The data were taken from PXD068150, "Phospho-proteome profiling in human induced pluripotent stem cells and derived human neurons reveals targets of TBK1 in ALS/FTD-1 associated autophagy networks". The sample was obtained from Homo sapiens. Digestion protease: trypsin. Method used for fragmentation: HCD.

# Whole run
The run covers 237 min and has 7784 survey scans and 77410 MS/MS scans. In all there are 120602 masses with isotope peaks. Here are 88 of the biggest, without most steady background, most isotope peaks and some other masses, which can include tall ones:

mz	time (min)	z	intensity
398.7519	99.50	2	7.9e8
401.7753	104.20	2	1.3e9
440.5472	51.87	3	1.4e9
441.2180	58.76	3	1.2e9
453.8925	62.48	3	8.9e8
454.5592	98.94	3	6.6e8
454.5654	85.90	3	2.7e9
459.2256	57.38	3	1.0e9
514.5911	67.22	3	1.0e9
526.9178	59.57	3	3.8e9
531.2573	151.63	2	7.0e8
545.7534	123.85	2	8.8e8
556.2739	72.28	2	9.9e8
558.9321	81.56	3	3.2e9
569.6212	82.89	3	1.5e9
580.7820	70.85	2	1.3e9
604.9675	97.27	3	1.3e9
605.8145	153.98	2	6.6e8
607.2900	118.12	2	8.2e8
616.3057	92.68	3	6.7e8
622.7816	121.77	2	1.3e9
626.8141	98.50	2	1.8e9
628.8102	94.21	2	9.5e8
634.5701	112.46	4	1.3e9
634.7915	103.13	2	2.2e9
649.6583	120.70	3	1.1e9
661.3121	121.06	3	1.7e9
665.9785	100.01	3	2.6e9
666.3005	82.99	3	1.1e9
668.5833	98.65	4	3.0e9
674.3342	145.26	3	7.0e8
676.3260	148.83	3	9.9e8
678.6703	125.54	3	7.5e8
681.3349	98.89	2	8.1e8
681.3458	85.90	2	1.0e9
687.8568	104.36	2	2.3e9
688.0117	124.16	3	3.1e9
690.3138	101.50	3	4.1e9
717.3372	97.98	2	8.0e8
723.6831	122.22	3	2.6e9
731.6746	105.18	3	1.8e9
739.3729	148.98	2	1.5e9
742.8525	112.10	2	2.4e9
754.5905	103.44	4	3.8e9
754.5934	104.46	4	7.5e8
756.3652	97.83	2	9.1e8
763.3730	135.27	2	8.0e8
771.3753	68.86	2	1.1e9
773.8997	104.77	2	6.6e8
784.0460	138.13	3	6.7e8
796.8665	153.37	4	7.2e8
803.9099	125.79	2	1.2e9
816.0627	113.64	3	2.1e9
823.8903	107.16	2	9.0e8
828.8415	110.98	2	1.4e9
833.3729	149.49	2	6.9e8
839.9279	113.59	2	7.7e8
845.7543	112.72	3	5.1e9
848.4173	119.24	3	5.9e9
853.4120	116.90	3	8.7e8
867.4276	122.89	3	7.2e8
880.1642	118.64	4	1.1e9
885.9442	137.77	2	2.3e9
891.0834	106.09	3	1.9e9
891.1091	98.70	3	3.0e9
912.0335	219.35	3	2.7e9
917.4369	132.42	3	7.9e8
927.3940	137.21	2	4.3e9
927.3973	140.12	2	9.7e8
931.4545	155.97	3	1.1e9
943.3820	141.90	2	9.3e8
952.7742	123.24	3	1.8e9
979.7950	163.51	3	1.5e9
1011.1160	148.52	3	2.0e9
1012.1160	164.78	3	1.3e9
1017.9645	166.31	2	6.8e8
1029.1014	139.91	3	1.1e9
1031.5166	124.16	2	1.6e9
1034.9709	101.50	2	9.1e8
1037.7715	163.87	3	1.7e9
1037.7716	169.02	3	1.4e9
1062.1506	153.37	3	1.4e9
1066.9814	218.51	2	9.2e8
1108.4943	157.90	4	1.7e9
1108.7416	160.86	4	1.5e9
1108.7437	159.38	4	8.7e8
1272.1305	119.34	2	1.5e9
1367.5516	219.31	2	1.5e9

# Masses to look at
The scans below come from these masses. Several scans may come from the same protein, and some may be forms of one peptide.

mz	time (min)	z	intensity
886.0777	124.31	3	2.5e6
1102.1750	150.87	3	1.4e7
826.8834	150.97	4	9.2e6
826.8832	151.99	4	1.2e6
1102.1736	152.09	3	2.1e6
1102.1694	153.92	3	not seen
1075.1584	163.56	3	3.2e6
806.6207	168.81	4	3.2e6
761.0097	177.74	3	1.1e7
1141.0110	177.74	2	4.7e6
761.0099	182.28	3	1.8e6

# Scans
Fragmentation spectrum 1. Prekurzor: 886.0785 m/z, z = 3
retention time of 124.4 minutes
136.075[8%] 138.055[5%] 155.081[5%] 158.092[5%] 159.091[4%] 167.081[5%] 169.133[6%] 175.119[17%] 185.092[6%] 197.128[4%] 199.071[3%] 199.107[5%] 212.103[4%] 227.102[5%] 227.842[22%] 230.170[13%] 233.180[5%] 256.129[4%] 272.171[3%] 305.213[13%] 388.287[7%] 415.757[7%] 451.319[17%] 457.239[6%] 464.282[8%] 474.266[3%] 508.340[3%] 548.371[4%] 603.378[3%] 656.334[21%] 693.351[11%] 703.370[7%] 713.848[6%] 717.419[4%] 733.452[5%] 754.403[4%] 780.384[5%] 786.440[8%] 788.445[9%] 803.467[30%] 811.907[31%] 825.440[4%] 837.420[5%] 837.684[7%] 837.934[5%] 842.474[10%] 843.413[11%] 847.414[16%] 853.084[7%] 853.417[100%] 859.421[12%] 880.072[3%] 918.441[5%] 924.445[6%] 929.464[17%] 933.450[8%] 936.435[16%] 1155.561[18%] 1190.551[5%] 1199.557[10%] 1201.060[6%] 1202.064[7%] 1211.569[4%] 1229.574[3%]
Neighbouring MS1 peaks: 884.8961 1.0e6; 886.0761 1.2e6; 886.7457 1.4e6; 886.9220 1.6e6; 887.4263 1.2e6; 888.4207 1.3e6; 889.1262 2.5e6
Ion assignments:
175.119  y1
474.266  y4
703.370  y7
929.464  y9
1155.561  y11
656.334  y12++
713.848  y13++
811.907  y15++
693.351  b3
780.384  b4
158.092  y1-NH3
457.239  y4-NH3
933.450  y18-H3PO4++
936.435  b6-H3PO4
853.417  parent-H3PO4+++
880.072  parent-H2O+++
167.081  internal SP-H2O
169.133  internal PV-CO
185.092  internal SP
197.128  internal PV
199.107  internal PT
227.102  internal PE
256.129  internal ASP
159.091  imm(W)
305.213  cleaved tag
Best candidate: (tmtpro)-SWDSSS(ph)PVDRPEPEAASPTTR
Probability correct: 0.80
Other possibilities: (tmtpro)-SWDSS(ph)SPVDRPEPEAASPTTR 0.15
The doubt is over which residue is modified.
Source protein: Zinc finger C3HC-type protein 1 (ZC3HC1, Q86WB0)

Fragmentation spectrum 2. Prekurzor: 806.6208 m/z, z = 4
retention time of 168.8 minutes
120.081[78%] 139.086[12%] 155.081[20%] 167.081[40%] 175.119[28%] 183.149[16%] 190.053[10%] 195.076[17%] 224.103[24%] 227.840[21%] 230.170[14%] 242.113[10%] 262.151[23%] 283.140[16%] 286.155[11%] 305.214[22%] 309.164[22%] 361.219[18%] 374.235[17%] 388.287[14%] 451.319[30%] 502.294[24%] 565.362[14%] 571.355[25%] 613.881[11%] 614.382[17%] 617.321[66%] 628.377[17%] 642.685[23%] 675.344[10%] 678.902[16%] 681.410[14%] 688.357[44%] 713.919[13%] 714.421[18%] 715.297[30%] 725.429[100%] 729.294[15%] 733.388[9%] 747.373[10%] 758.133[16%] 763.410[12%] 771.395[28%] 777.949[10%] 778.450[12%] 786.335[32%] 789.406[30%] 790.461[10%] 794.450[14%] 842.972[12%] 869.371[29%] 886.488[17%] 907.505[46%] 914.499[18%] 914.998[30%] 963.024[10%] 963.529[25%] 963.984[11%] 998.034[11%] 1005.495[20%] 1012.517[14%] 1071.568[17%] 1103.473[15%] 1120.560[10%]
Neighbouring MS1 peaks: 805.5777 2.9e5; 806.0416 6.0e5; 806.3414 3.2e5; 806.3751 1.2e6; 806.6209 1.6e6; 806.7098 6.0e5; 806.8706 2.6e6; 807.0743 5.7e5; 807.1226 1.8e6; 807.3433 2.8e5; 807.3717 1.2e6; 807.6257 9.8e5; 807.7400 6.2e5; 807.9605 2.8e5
Ion assignments:
175.119  y1
262.151  y2
361.219  y3
571.355  y5
628.377  y6
725.429  y7
715.297  b3
786.335  b4
794.450  y8-H3PO4
613.881  y9-H3PO4++
713.919  y11-H3PO4++
777.949  y12-H3PO4++
914.499  y15-H3PO4++
963.024  y16-H3PO4++
502.294  b2-H3PO4
617.321  b3-H3PO4
688.357  b4-H3PO4
789.406  b5-H3PO4
869.371  b5-H2O
1103.473  b7-H3PO4
155.081  internal PG
224.103  internal PGS-H2O
242.113  internal PGS
120.081  imm(F)
305.214  cleaved tag
614.382  y9-H3PO4++ M+1
714.421  y11-H3PO4++ M+1
778.450  y12-H3PO4++ M+1
914.998  y15-H3PO4++ M+1
Best candidate: (tmtpro)-S(ph)QDATFS(ph)PGSEQAEK(tmtpro)S(ph)PGPIVSR
Probability correct: 0.98
Other possibilities: nothing close
Source protein: Zinc finger C3HC-type protein 1 (ZC3HC1, Q86WB0)

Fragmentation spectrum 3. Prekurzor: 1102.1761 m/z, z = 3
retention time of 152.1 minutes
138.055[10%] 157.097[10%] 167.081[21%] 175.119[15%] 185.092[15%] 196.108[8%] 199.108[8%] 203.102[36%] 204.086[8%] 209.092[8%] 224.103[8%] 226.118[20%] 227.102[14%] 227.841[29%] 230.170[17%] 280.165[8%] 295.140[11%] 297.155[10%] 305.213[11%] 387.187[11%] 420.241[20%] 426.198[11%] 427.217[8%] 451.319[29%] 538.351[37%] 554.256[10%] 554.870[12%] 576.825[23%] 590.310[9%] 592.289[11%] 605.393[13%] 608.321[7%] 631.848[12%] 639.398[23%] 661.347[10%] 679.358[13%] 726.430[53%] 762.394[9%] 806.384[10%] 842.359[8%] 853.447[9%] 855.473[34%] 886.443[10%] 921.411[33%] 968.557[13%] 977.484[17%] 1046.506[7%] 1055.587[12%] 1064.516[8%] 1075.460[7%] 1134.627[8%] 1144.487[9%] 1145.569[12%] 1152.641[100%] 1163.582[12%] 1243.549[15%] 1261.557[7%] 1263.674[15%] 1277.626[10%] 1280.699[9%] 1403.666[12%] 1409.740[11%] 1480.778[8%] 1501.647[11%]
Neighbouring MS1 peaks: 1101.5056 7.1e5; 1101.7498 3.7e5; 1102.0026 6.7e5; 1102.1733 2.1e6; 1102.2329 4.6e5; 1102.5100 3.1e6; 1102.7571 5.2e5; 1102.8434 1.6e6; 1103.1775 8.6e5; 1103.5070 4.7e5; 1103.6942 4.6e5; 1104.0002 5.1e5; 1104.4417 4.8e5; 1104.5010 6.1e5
Ion assignments:
451.319  y1
538.351  y2
639.398  y3
726.430  y4
855.473  y5
968.557  y6
1055.587  y7
1152.641  y8
576.825  y8++
1280.699  y9
1409.740  y10
1480.778  y11
853.447  y13++
420.241  b1
608.321  b3
679.358  b4
1075.460  b7
1261.557  b9
1134.627  y8-H2O
1263.674  y9-NH3
631.848  y9-H2O++
590.310  b3-H2O
661.347  b4-H2O
762.394  b5-H3PO4
842.359  b5-H2O
977.484  b7-H3PO4
1064.516  b8-H3PO4
1144.487  b8-H2O
1163.582  b9-H3PO4
1243.549  b9-H2O
1277.626  b10-H3PO4
1501.647  b12-H3PO4
157.097  internal PS-CO
167.081  internal PS-H2O
185.092  internal PS
226.118  internal PQ
297.155  internal PQA
426.198  internal PQAE
427.217  internal PSLE
554.256  internal PQAEQ
305.213  cleaved tag
Best candidate: (tmtpro)-DTSAT(ph)SQSVNGS(ph)PQAEQPSLESTSK(tmtpro)
Probability correct: 0.55
Other possibilities: (tmtpro)-DTSATS(ph)QSVNGS(ph)PQAEQPSLESTSK(tmtpro) 0.40
The doubt is over which residue is modified.
Source protein: Zinc finger C3HC-type protein 1 (ZC3HC1, Q86WB0)

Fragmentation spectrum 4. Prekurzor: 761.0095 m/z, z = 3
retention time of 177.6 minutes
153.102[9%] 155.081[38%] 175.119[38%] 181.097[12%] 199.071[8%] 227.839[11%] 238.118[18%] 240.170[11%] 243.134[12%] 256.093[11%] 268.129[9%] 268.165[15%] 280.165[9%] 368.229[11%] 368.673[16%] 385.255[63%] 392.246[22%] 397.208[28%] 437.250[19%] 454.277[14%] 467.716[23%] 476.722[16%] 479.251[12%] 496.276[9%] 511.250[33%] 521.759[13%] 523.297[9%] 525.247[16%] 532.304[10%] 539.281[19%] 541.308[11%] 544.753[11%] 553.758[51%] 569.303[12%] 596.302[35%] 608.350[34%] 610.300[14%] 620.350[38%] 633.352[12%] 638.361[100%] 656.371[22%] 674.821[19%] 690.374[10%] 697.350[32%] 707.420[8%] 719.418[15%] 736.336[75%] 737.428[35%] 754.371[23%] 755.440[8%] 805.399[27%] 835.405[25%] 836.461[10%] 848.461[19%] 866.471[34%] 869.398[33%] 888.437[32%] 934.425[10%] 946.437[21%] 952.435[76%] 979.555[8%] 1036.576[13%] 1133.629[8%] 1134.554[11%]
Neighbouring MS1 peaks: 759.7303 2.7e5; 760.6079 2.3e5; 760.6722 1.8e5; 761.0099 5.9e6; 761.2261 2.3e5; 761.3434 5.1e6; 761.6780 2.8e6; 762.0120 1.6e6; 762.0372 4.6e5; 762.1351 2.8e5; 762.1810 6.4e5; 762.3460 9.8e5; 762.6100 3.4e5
Ion assignments:
175.119  y1
385.255  y3
736.336  y6
368.673  y6++
835.405  y7
1134.554  y10
392.246  b1
539.281  b2
596.302  b3
697.350  b4
754.371  b5
869.398  b6
368.229  y3-NH3
454.277  y4-H3PO4
541.308  y5-H3PO4
638.361  y6-H3PO4
737.428  y7-H3PO4
866.471  y8-H3PO4
946.437  y8-H2O
979.555  y9-H3PO4
1036.576  y10-H3PO4
1133.629  y11-H3PO4
532.304  b3-CH4SO
633.352  b4-CH4SO
690.374  b5-CH4SO
805.399  b6-CH4SO
952.435  b7-H3PO4
155.081  internal PG
243.134  internal LE
268.165  internal PGL
397.208  internal PGLE
496.276  internal PGLEV
Best candidate: (tmtpro)-SM(ox)GTGDT(ph)PGLEVPSS(ph)PLR
Probability correct: 0.98
Other possibilities: nothing close
Source protein: Zinc finger C3HC-type protein 1 (ZC3HC1, Q86WB0)

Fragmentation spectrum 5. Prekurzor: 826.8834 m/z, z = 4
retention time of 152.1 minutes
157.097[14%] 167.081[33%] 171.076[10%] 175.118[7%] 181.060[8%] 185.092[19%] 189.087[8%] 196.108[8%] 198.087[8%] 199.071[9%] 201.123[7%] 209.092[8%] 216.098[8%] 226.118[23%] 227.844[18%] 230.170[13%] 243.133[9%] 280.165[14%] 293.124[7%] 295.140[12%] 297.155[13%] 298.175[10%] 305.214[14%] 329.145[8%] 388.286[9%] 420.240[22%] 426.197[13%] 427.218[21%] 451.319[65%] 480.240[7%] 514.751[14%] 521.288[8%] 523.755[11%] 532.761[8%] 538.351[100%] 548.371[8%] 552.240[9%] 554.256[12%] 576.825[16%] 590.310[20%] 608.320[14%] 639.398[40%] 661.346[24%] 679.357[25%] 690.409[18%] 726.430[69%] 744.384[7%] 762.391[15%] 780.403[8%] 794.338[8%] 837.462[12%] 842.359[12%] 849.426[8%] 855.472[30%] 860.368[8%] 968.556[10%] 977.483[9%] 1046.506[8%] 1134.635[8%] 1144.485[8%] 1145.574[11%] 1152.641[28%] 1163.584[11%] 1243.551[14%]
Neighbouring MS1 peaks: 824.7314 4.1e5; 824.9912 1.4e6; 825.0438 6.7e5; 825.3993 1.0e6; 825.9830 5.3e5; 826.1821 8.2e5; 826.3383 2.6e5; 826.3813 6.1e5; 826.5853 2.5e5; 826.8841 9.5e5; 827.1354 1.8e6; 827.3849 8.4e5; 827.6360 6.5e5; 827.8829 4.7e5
Ion assignments:
451.319  y1
538.351  y2
639.398  y3
726.430  y4
855.472  y5
968.556  y6
1152.641  y8
576.825  y8++
420.240  b1
521.288  b2
608.320  b3
679.357  b4
780.403  b5
837.462  y5-H2O
1134.635  y8-H2O
590.310  b3-H2O
661.346  b4-H2O
762.391  b5-H2O
849.426  b6-H3PO4
977.483  b7-H3PO4
1144.485  b8-H2O
1163.584  b9-H3PO4
1243.551  b9-H2O
157.097  internal PS-CO
167.081  internal PS-H2O
171.076  internal TS-H2O
185.092  internal PS
189.087  internal TS
198.087  internal QS-H2O
201.123  internal SL
216.098  internal QS
226.118  internal PQ
243.133  internal LE
280.165  internal PSL-H2O
297.155  internal PQA
298.175  internal PSL
329.145  internal QAE
426.197  internal PQAE
427.218  internal PSLE
554.256  internal PQAEQ
305.214  cleaved tag
Best candidate: (tmtpro)-DTSATS(ph)QSVNGS(ph)PQAEQPSLESTSK(tmtpro)
Probability correct: 0.70
Other possibilities: (tmtpro)-DTSAT(ph)SQSVNGS(ph)PQAEQPSLESTSK(tmtpro) 0.20
The doubt is over which residue is modified.
Source protein: Zinc finger C3HC-type protein 1 (ZC3HC1, Q86WB0)

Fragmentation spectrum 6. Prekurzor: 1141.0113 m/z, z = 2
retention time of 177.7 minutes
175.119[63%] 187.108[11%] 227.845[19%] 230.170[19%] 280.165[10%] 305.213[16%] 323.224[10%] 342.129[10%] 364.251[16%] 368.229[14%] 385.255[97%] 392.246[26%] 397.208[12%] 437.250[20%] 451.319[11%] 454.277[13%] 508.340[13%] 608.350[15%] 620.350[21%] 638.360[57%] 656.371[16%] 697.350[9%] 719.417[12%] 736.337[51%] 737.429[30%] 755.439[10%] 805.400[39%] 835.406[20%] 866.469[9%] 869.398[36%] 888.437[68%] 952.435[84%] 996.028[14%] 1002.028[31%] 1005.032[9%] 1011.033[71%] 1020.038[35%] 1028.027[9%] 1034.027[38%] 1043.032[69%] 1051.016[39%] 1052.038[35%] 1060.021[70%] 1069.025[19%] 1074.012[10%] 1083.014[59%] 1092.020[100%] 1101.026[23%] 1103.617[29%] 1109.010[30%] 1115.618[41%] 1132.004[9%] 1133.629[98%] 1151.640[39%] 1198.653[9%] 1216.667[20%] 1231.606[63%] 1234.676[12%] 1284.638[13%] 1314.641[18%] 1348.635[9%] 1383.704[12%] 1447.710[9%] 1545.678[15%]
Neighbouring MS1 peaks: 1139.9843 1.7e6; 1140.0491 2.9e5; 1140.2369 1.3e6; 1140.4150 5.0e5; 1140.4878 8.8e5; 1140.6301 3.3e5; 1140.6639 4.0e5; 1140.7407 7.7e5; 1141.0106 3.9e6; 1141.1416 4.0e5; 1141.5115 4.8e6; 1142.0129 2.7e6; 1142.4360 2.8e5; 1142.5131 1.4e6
The same neutral mass as scan 4, in a different charge state and at about the same time. Recurring here: scan 4's b1, b4, b6, y1, y3, y6 and y7.
Ion assignments:
175.119  y1
385.255  y3
736.337  y6
835.406  y7
1231.606  y11
392.246  b1
697.350  b4
869.398  b6
1545.678  b12
368.229  y3-NH3
454.277  y4-H3PO4
638.360  y6-H3PO4
737.429  y7-H3PO4
866.469  y8-H3PO4
1133.629  y11-H3PO4
1314.641  y12-H3PO4
805.400  b6-CH4SO
952.435  b7-H3PO4
1348.635  b11-H3PO4
1447.710  b12-H3PO4
364.251  a1
1092.020  parent-H3PO4++
1109.010  parent-CH4SO++
1132.004  parent-H2O++
397.208  internal PGLE
305.213  cleaved tag
Best candidate: (tmtpro)-SM(ox)GTGDT(ph)PGLEVPSS(ph)PLR
Probability correct: 0.98
Other possibilities: nothing close
Source protein: Zinc finger C3HC-type protein 1 (ZC3HC1, Q86WB0)

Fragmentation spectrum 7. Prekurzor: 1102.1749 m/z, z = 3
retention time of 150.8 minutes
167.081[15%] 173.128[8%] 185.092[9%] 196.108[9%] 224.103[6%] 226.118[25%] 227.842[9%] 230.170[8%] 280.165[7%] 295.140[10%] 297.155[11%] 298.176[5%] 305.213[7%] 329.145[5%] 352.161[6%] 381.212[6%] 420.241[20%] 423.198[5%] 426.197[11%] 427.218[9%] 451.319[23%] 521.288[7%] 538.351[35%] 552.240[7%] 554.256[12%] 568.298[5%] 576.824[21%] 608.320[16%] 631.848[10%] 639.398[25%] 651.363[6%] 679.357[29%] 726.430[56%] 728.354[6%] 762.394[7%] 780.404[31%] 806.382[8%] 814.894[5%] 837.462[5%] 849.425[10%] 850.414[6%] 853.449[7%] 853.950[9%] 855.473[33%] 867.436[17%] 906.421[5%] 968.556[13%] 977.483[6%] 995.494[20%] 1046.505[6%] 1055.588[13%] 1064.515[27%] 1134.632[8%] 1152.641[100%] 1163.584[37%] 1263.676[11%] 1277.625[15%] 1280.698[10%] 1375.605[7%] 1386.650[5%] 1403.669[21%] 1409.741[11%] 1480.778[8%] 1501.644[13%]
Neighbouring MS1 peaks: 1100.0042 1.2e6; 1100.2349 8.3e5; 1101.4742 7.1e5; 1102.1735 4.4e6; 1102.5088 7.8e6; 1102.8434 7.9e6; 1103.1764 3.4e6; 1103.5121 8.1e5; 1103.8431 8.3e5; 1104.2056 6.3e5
Ion assignments:
451.319  y1
538.351  y2
639.398  y3
726.430  y4
855.473  y5
968.556  y6
1055.588  y7
1152.641  y8
576.824  y8++
1280.698  y9
1409.741  y10
1480.778  y11
853.449  y13++
420.241  b1
521.288  b2
608.320  b3
679.357  b4
780.404  b5
867.436  b6
995.494  b7
1375.605  b10
837.462  y5-H2O
1134.632  y8-H2O
1263.676  y9-NH3
631.848  y9-H2O++
762.394  b5-H2O
849.425  b6-H2O
977.483  b7-H2O
1064.515  b8-H3PO4
1163.584  b9-H3PO4
1277.625  b10-H3PO4
1501.644  b12-H3PO4
651.363  a4
167.081  internal PS-H2O
185.092  internal PS
226.118  internal PQ
280.165  internal PSL-H2O
297.155  internal PQA
298.176  internal PSL
329.145  internal QAE
426.197  internal PQAE
427.218  internal PSLE
554.256  internal PQAEQ
305.213  cleaved tag
853.950  y13++ M+1
Best candidate: (tmtpro)-DTSATSQS(ph)VNGS(ph)PQAEQPSLESTSK(tmtpro)
Probability correct: 0.99
Other possibilities: nothing close
Source protein: Zinc finger C3HC-type protein 1 (ZC3HC1, Q86WB0)

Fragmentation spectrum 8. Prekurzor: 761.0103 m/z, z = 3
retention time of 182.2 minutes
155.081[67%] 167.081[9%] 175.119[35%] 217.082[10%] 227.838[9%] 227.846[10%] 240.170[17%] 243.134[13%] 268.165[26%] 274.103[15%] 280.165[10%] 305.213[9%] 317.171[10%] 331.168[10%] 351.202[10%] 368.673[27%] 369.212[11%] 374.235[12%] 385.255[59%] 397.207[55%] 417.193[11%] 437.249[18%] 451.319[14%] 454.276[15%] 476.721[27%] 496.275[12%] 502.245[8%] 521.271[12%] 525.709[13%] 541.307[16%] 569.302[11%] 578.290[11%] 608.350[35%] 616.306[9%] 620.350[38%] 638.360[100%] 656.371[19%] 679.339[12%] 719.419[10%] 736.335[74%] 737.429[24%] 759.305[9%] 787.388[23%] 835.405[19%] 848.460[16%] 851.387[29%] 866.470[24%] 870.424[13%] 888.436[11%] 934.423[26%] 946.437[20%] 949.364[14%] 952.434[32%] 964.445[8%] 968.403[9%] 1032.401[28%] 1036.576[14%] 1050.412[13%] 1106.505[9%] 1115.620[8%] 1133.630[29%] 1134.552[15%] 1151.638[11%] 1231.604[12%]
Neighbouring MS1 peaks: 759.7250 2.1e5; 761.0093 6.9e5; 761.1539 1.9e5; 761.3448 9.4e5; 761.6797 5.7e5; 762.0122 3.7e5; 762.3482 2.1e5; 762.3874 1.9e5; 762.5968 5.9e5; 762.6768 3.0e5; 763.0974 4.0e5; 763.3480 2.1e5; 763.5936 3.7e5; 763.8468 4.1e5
The same neutral mass as scan 6, at another charge, but 4 min later. A modification may sit on another residue here, which would move the fragments between the two sites. Shared peaks include that scan's y1, y3, y6, y7 and y11.
Ion assignments:
175.119  y1
385.255  y3
736.335  y6
368.673  y6++
835.405  y7
964.445  y8
1134.552  y10
1231.604  y11
616.306  y11++
949.364  b6
1050.412  b7
454.276  y4-H3PO4
541.307  y5-H3PO4
638.360  y6-H3PO4
737.429  y7-H3PO4
866.470  y8-H3PO4
946.437  y8-H2O
1036.576  y10-H3PO4
1133.630  y11-H3PO4
521.271  b2-H3PO4
578.290  b3-H3PO4
679.339  b4-H3PO4
759.305  b4-H2O
851.387  b6-H3PO4
952.434  b7-H3PO4
1032.401  b7-H2O
1106.505  b9-H3PO4
155.081  internal PG
217.082  internal DT
243.134  internal LE
268.165  internal PGL
274.103  internal TGD
369.212  internal TPGL
397.207  internal PGLE
496.275  internal PGLEV
305.213  cleaved tag
Best candidate: (tmtpro)-S(ph)M(ox)GTGDTPGLEVPSS(ph)PLR
Probability correct: 0.98
Other possibilities: nothing close
Source protein: Zinc finger C3HC-type protein 1 (ZC3HC1, Q86WB0)

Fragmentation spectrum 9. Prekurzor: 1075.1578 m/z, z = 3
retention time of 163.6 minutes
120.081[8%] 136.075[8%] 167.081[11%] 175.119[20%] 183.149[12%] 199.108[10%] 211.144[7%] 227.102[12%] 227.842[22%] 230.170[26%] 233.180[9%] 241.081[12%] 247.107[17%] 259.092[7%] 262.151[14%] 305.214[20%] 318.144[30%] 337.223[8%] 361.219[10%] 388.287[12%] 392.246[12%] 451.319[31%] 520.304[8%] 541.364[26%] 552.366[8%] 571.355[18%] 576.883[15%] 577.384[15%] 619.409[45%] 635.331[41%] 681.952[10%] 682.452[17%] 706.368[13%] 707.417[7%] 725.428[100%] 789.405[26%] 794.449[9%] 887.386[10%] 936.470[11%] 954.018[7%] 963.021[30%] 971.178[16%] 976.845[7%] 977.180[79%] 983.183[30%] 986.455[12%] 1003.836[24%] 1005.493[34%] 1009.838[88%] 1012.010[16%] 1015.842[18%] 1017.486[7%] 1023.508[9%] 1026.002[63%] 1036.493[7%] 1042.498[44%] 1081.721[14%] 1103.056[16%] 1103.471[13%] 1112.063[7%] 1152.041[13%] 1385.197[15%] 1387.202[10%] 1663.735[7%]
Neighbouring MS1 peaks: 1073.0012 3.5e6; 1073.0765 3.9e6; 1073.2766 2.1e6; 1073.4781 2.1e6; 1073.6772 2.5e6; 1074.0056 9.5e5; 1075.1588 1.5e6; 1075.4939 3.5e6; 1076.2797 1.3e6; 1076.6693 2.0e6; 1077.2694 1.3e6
Same neutral mass as scan 2, at another charge, but 5 min earlier. A modification may sit on another residue here, which would move the fragments between the two sites. Shared peaks include scan 2's y1, y2, y3, y5 and y7.
Ion assignments:
175.119  y1
262.151  y2
361.219  y3
571.355  y5
725.428  y7
1012.010  y16++
392.246  b1
520.304  b2
635.331  b3
706.368  b4
887.386  b5
707.417  y7-H2O
794.449  y8-H3PO4
963.021  y16-H3PO4++
789.405  b5-H3PO4
936.470  b6-H3PO4
1103.471  b7-H3PO4
1042.498  parent-H3PO4+++
120.081  imm(F)
305.214  cleaved tag
Best candidate: (tmtpro)-SQDAT(ph)FS(ph)PGSEQAEK(tmtpro)S(ph)PGPIVSR
Probability correct: 0.95
Other possibilities: nothing close
Source protein: Zinc finger C3HC-type protein 1 (ZC3HC1, Q86WB0)

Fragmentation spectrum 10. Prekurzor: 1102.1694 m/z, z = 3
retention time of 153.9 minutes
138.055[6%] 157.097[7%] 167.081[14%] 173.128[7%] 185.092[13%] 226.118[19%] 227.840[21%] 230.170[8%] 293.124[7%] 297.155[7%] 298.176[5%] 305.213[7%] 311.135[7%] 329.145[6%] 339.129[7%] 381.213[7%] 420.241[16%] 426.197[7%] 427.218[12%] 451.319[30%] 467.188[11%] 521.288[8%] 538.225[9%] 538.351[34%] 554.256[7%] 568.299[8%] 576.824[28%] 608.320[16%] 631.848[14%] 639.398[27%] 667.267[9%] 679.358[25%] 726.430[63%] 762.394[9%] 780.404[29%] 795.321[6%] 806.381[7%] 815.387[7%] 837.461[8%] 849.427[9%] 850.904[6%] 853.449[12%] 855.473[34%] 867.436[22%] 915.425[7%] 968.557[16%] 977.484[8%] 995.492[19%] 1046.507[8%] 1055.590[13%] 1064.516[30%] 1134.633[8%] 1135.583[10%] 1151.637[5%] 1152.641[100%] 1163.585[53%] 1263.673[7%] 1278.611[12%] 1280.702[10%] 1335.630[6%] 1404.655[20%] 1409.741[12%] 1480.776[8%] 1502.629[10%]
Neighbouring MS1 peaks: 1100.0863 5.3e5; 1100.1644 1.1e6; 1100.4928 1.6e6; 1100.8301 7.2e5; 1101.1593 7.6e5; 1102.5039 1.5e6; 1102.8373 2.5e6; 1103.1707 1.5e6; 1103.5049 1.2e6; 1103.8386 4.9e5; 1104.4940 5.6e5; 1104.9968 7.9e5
The same precursor as scan 7, but 3 min later. Shared peaks include scan 7's y6, y7, y8, y8++, y9, y10, y11 and y13++.
Ion assignments:
451.319  y1
538.351  y2
639.398  y3
726.430  y4
855.473  y5
968.557  y6
1055.590  y7
1152.641  y8
576.824  y8++
1280.702  y9
1409.741  y10
1480.776  y11
853.449  y13++
420.241  b1
521.288  b2
608.320  b3
679.358  b4
780.404  b5
867.436  b6
995.492  b7
837.461  y5-H2O
1134.633  y8-H2O
1263.673  y9-NH3
631.848  y9-H2O++
762.394  b5-H2O
849.427  b6-H2O
977.484  b7-H2O
1064.516  b8-H3PO4
1163.585  b9-H3PO4
157.097  internal PS-CO
167.081  internal PS-H2O
185.092  internal PS
226.118  internal PQ
297.155  internal PQA
298.176  internal PSL
311.135  internal QAE-H2O
329.145  internal QAE
426.197  internal PQAE
427.218  internal PSLE
554.256  internal PQAEQ
305.213  cleaved tag
Best candidate: (tmtpro)-DTSATSQS(ph)VNGS(ph)PQAEQPSLESTSK(tmtpro)
Probability correct: 0.90
Other possibilities: nothing close
Source protein: Zinc finger C3HC-type protein 1 (ZC3HC1, Q86WB0)

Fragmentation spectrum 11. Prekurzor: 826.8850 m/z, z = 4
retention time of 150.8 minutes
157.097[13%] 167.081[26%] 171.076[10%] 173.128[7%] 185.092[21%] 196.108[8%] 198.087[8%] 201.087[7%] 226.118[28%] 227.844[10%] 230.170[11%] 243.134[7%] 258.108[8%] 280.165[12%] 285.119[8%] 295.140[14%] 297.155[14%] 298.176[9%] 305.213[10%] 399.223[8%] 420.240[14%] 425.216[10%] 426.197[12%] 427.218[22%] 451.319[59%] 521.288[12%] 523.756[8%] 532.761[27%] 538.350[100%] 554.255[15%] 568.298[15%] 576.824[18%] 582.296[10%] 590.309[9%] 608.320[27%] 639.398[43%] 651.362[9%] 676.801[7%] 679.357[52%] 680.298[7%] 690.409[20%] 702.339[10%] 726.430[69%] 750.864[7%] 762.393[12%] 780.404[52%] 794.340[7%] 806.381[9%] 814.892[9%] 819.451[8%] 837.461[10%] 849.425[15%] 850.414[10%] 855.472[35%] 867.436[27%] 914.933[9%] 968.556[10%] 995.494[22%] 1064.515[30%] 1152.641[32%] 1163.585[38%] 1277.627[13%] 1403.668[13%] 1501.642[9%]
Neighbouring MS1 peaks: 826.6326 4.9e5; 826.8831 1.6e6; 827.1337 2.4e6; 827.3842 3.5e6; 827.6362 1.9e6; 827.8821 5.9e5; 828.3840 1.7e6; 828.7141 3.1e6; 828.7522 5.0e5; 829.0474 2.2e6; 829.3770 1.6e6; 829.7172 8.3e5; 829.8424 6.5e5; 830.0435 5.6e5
The same neutral mass as scan 7, in a different charge state and at about the same time. Recurring here: that scan's y1, y2, y3, y4, y5, y6, y8 and y8++.
Ion assignments:
451.319  y1
538.350  y2
639.398  y3
726.430  y4
855.472  y5
968.556  y6
1152.641  y8
576.824  y8++
420.240  b1
521.288  b2
608.320  b3
679.357  b4
780.404  b5
867.436  b6
995.494  b7
837.461  y5-H2O
590.309  b3-H2O
762.393  b5-H2O
849.425  b6-H2O
1064.515  b8-H3PO4
1163.585  b9-H3PO4
1277.627  b10-H3PO4
1501.642  b12-H3PO4
651.362  a4
157.097  internal PS-CO
167.081  internal PS-H2O
185.092  internal PS
201.087  internal AE
226.118  internal PQ
243.134  internal LE
258.108  internal EQ
280.165  internal PSL-H2O
297.155  internal PQA
298.176  internal PSL
426.197  internal PQAE
427.218  internal PSLE
554.255  internal PQAEQ
305.213  cleaved tag
Best candidate: (tmtpro)-DTSATSQS(ph)VNGS(ph)PQAEQPSLESTSK(tmtpro)
Probability correct: 0.99
Other possibilities: nothing close
Source protein: Zinc finger C3HC-type protein 1 (ZC3HC1, Q86WB0)

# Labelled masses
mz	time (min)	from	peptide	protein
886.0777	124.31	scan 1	(tmtpro)-SWDSSS(ph)PVDRPEPEAASPTTR (site uncertain)	ZC3HC1
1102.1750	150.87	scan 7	(tmtpro)-DTSATSQS(ph)VNGS(ph)PQAEQPSLESTSK(tmtpro)	ZC3HC1
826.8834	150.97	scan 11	(tmtpro)-DTSATSQS(ph)VNGS(ph)PQAEQPSLESTSK(tmtpro)	ZC3HC1
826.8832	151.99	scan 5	(tmtpro)-DTSATS(ph)QSVNGS(ph)PQAEQPSLESTSK(tmtpro) (site uncertain)	ZC3HC1
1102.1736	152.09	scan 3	(tmtpro)-DTSAT(ph)SQSVNGS(ph)PQAEQPSLESTSK(tmtpro) (site uncertain)	ZC3HC1
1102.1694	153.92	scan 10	(tmtpro)-DTSATSQS(ph)VNGS(ph)PQAEQPSLESTSK(tmtpro)	ZC3HC1
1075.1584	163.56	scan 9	(tmtpro)-SQDAT(ph)FS(ph)PGSEQAEK(tmtpro)S(ph)PGPIVSR	ZC3HC1
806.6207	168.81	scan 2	(tmtpro)-S(ph)QDATFS(ph)PGSEQAEK(tmtpro)S(ph)PGPIVSR	ZC3HC1
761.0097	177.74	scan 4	(tmtpro)-SM(ox)GTGDT(ph)PGLEVPSS(ph)PLR	ZC3HC1
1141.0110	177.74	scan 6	(tmtpro)-SM(ox)GTGDT(ph)PGLEVPSS(ph)PLR	ZC3HC1
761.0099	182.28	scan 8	(tmtpro)-S(ph)M(ox)GTGDTPGLEVPSS(ph)PLR	ZC3HC1

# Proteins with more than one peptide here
- Scans 1, 2, 3, 4, 5, 6, 7, 8, 9, 10 and 11: 4 peptides of Zinc finger C3HC-type protein 1 (ZC3HC1, Q86WB0). These scans cover residues 51-75, 329-351, 354-374 and 381-398 of its 502 residues.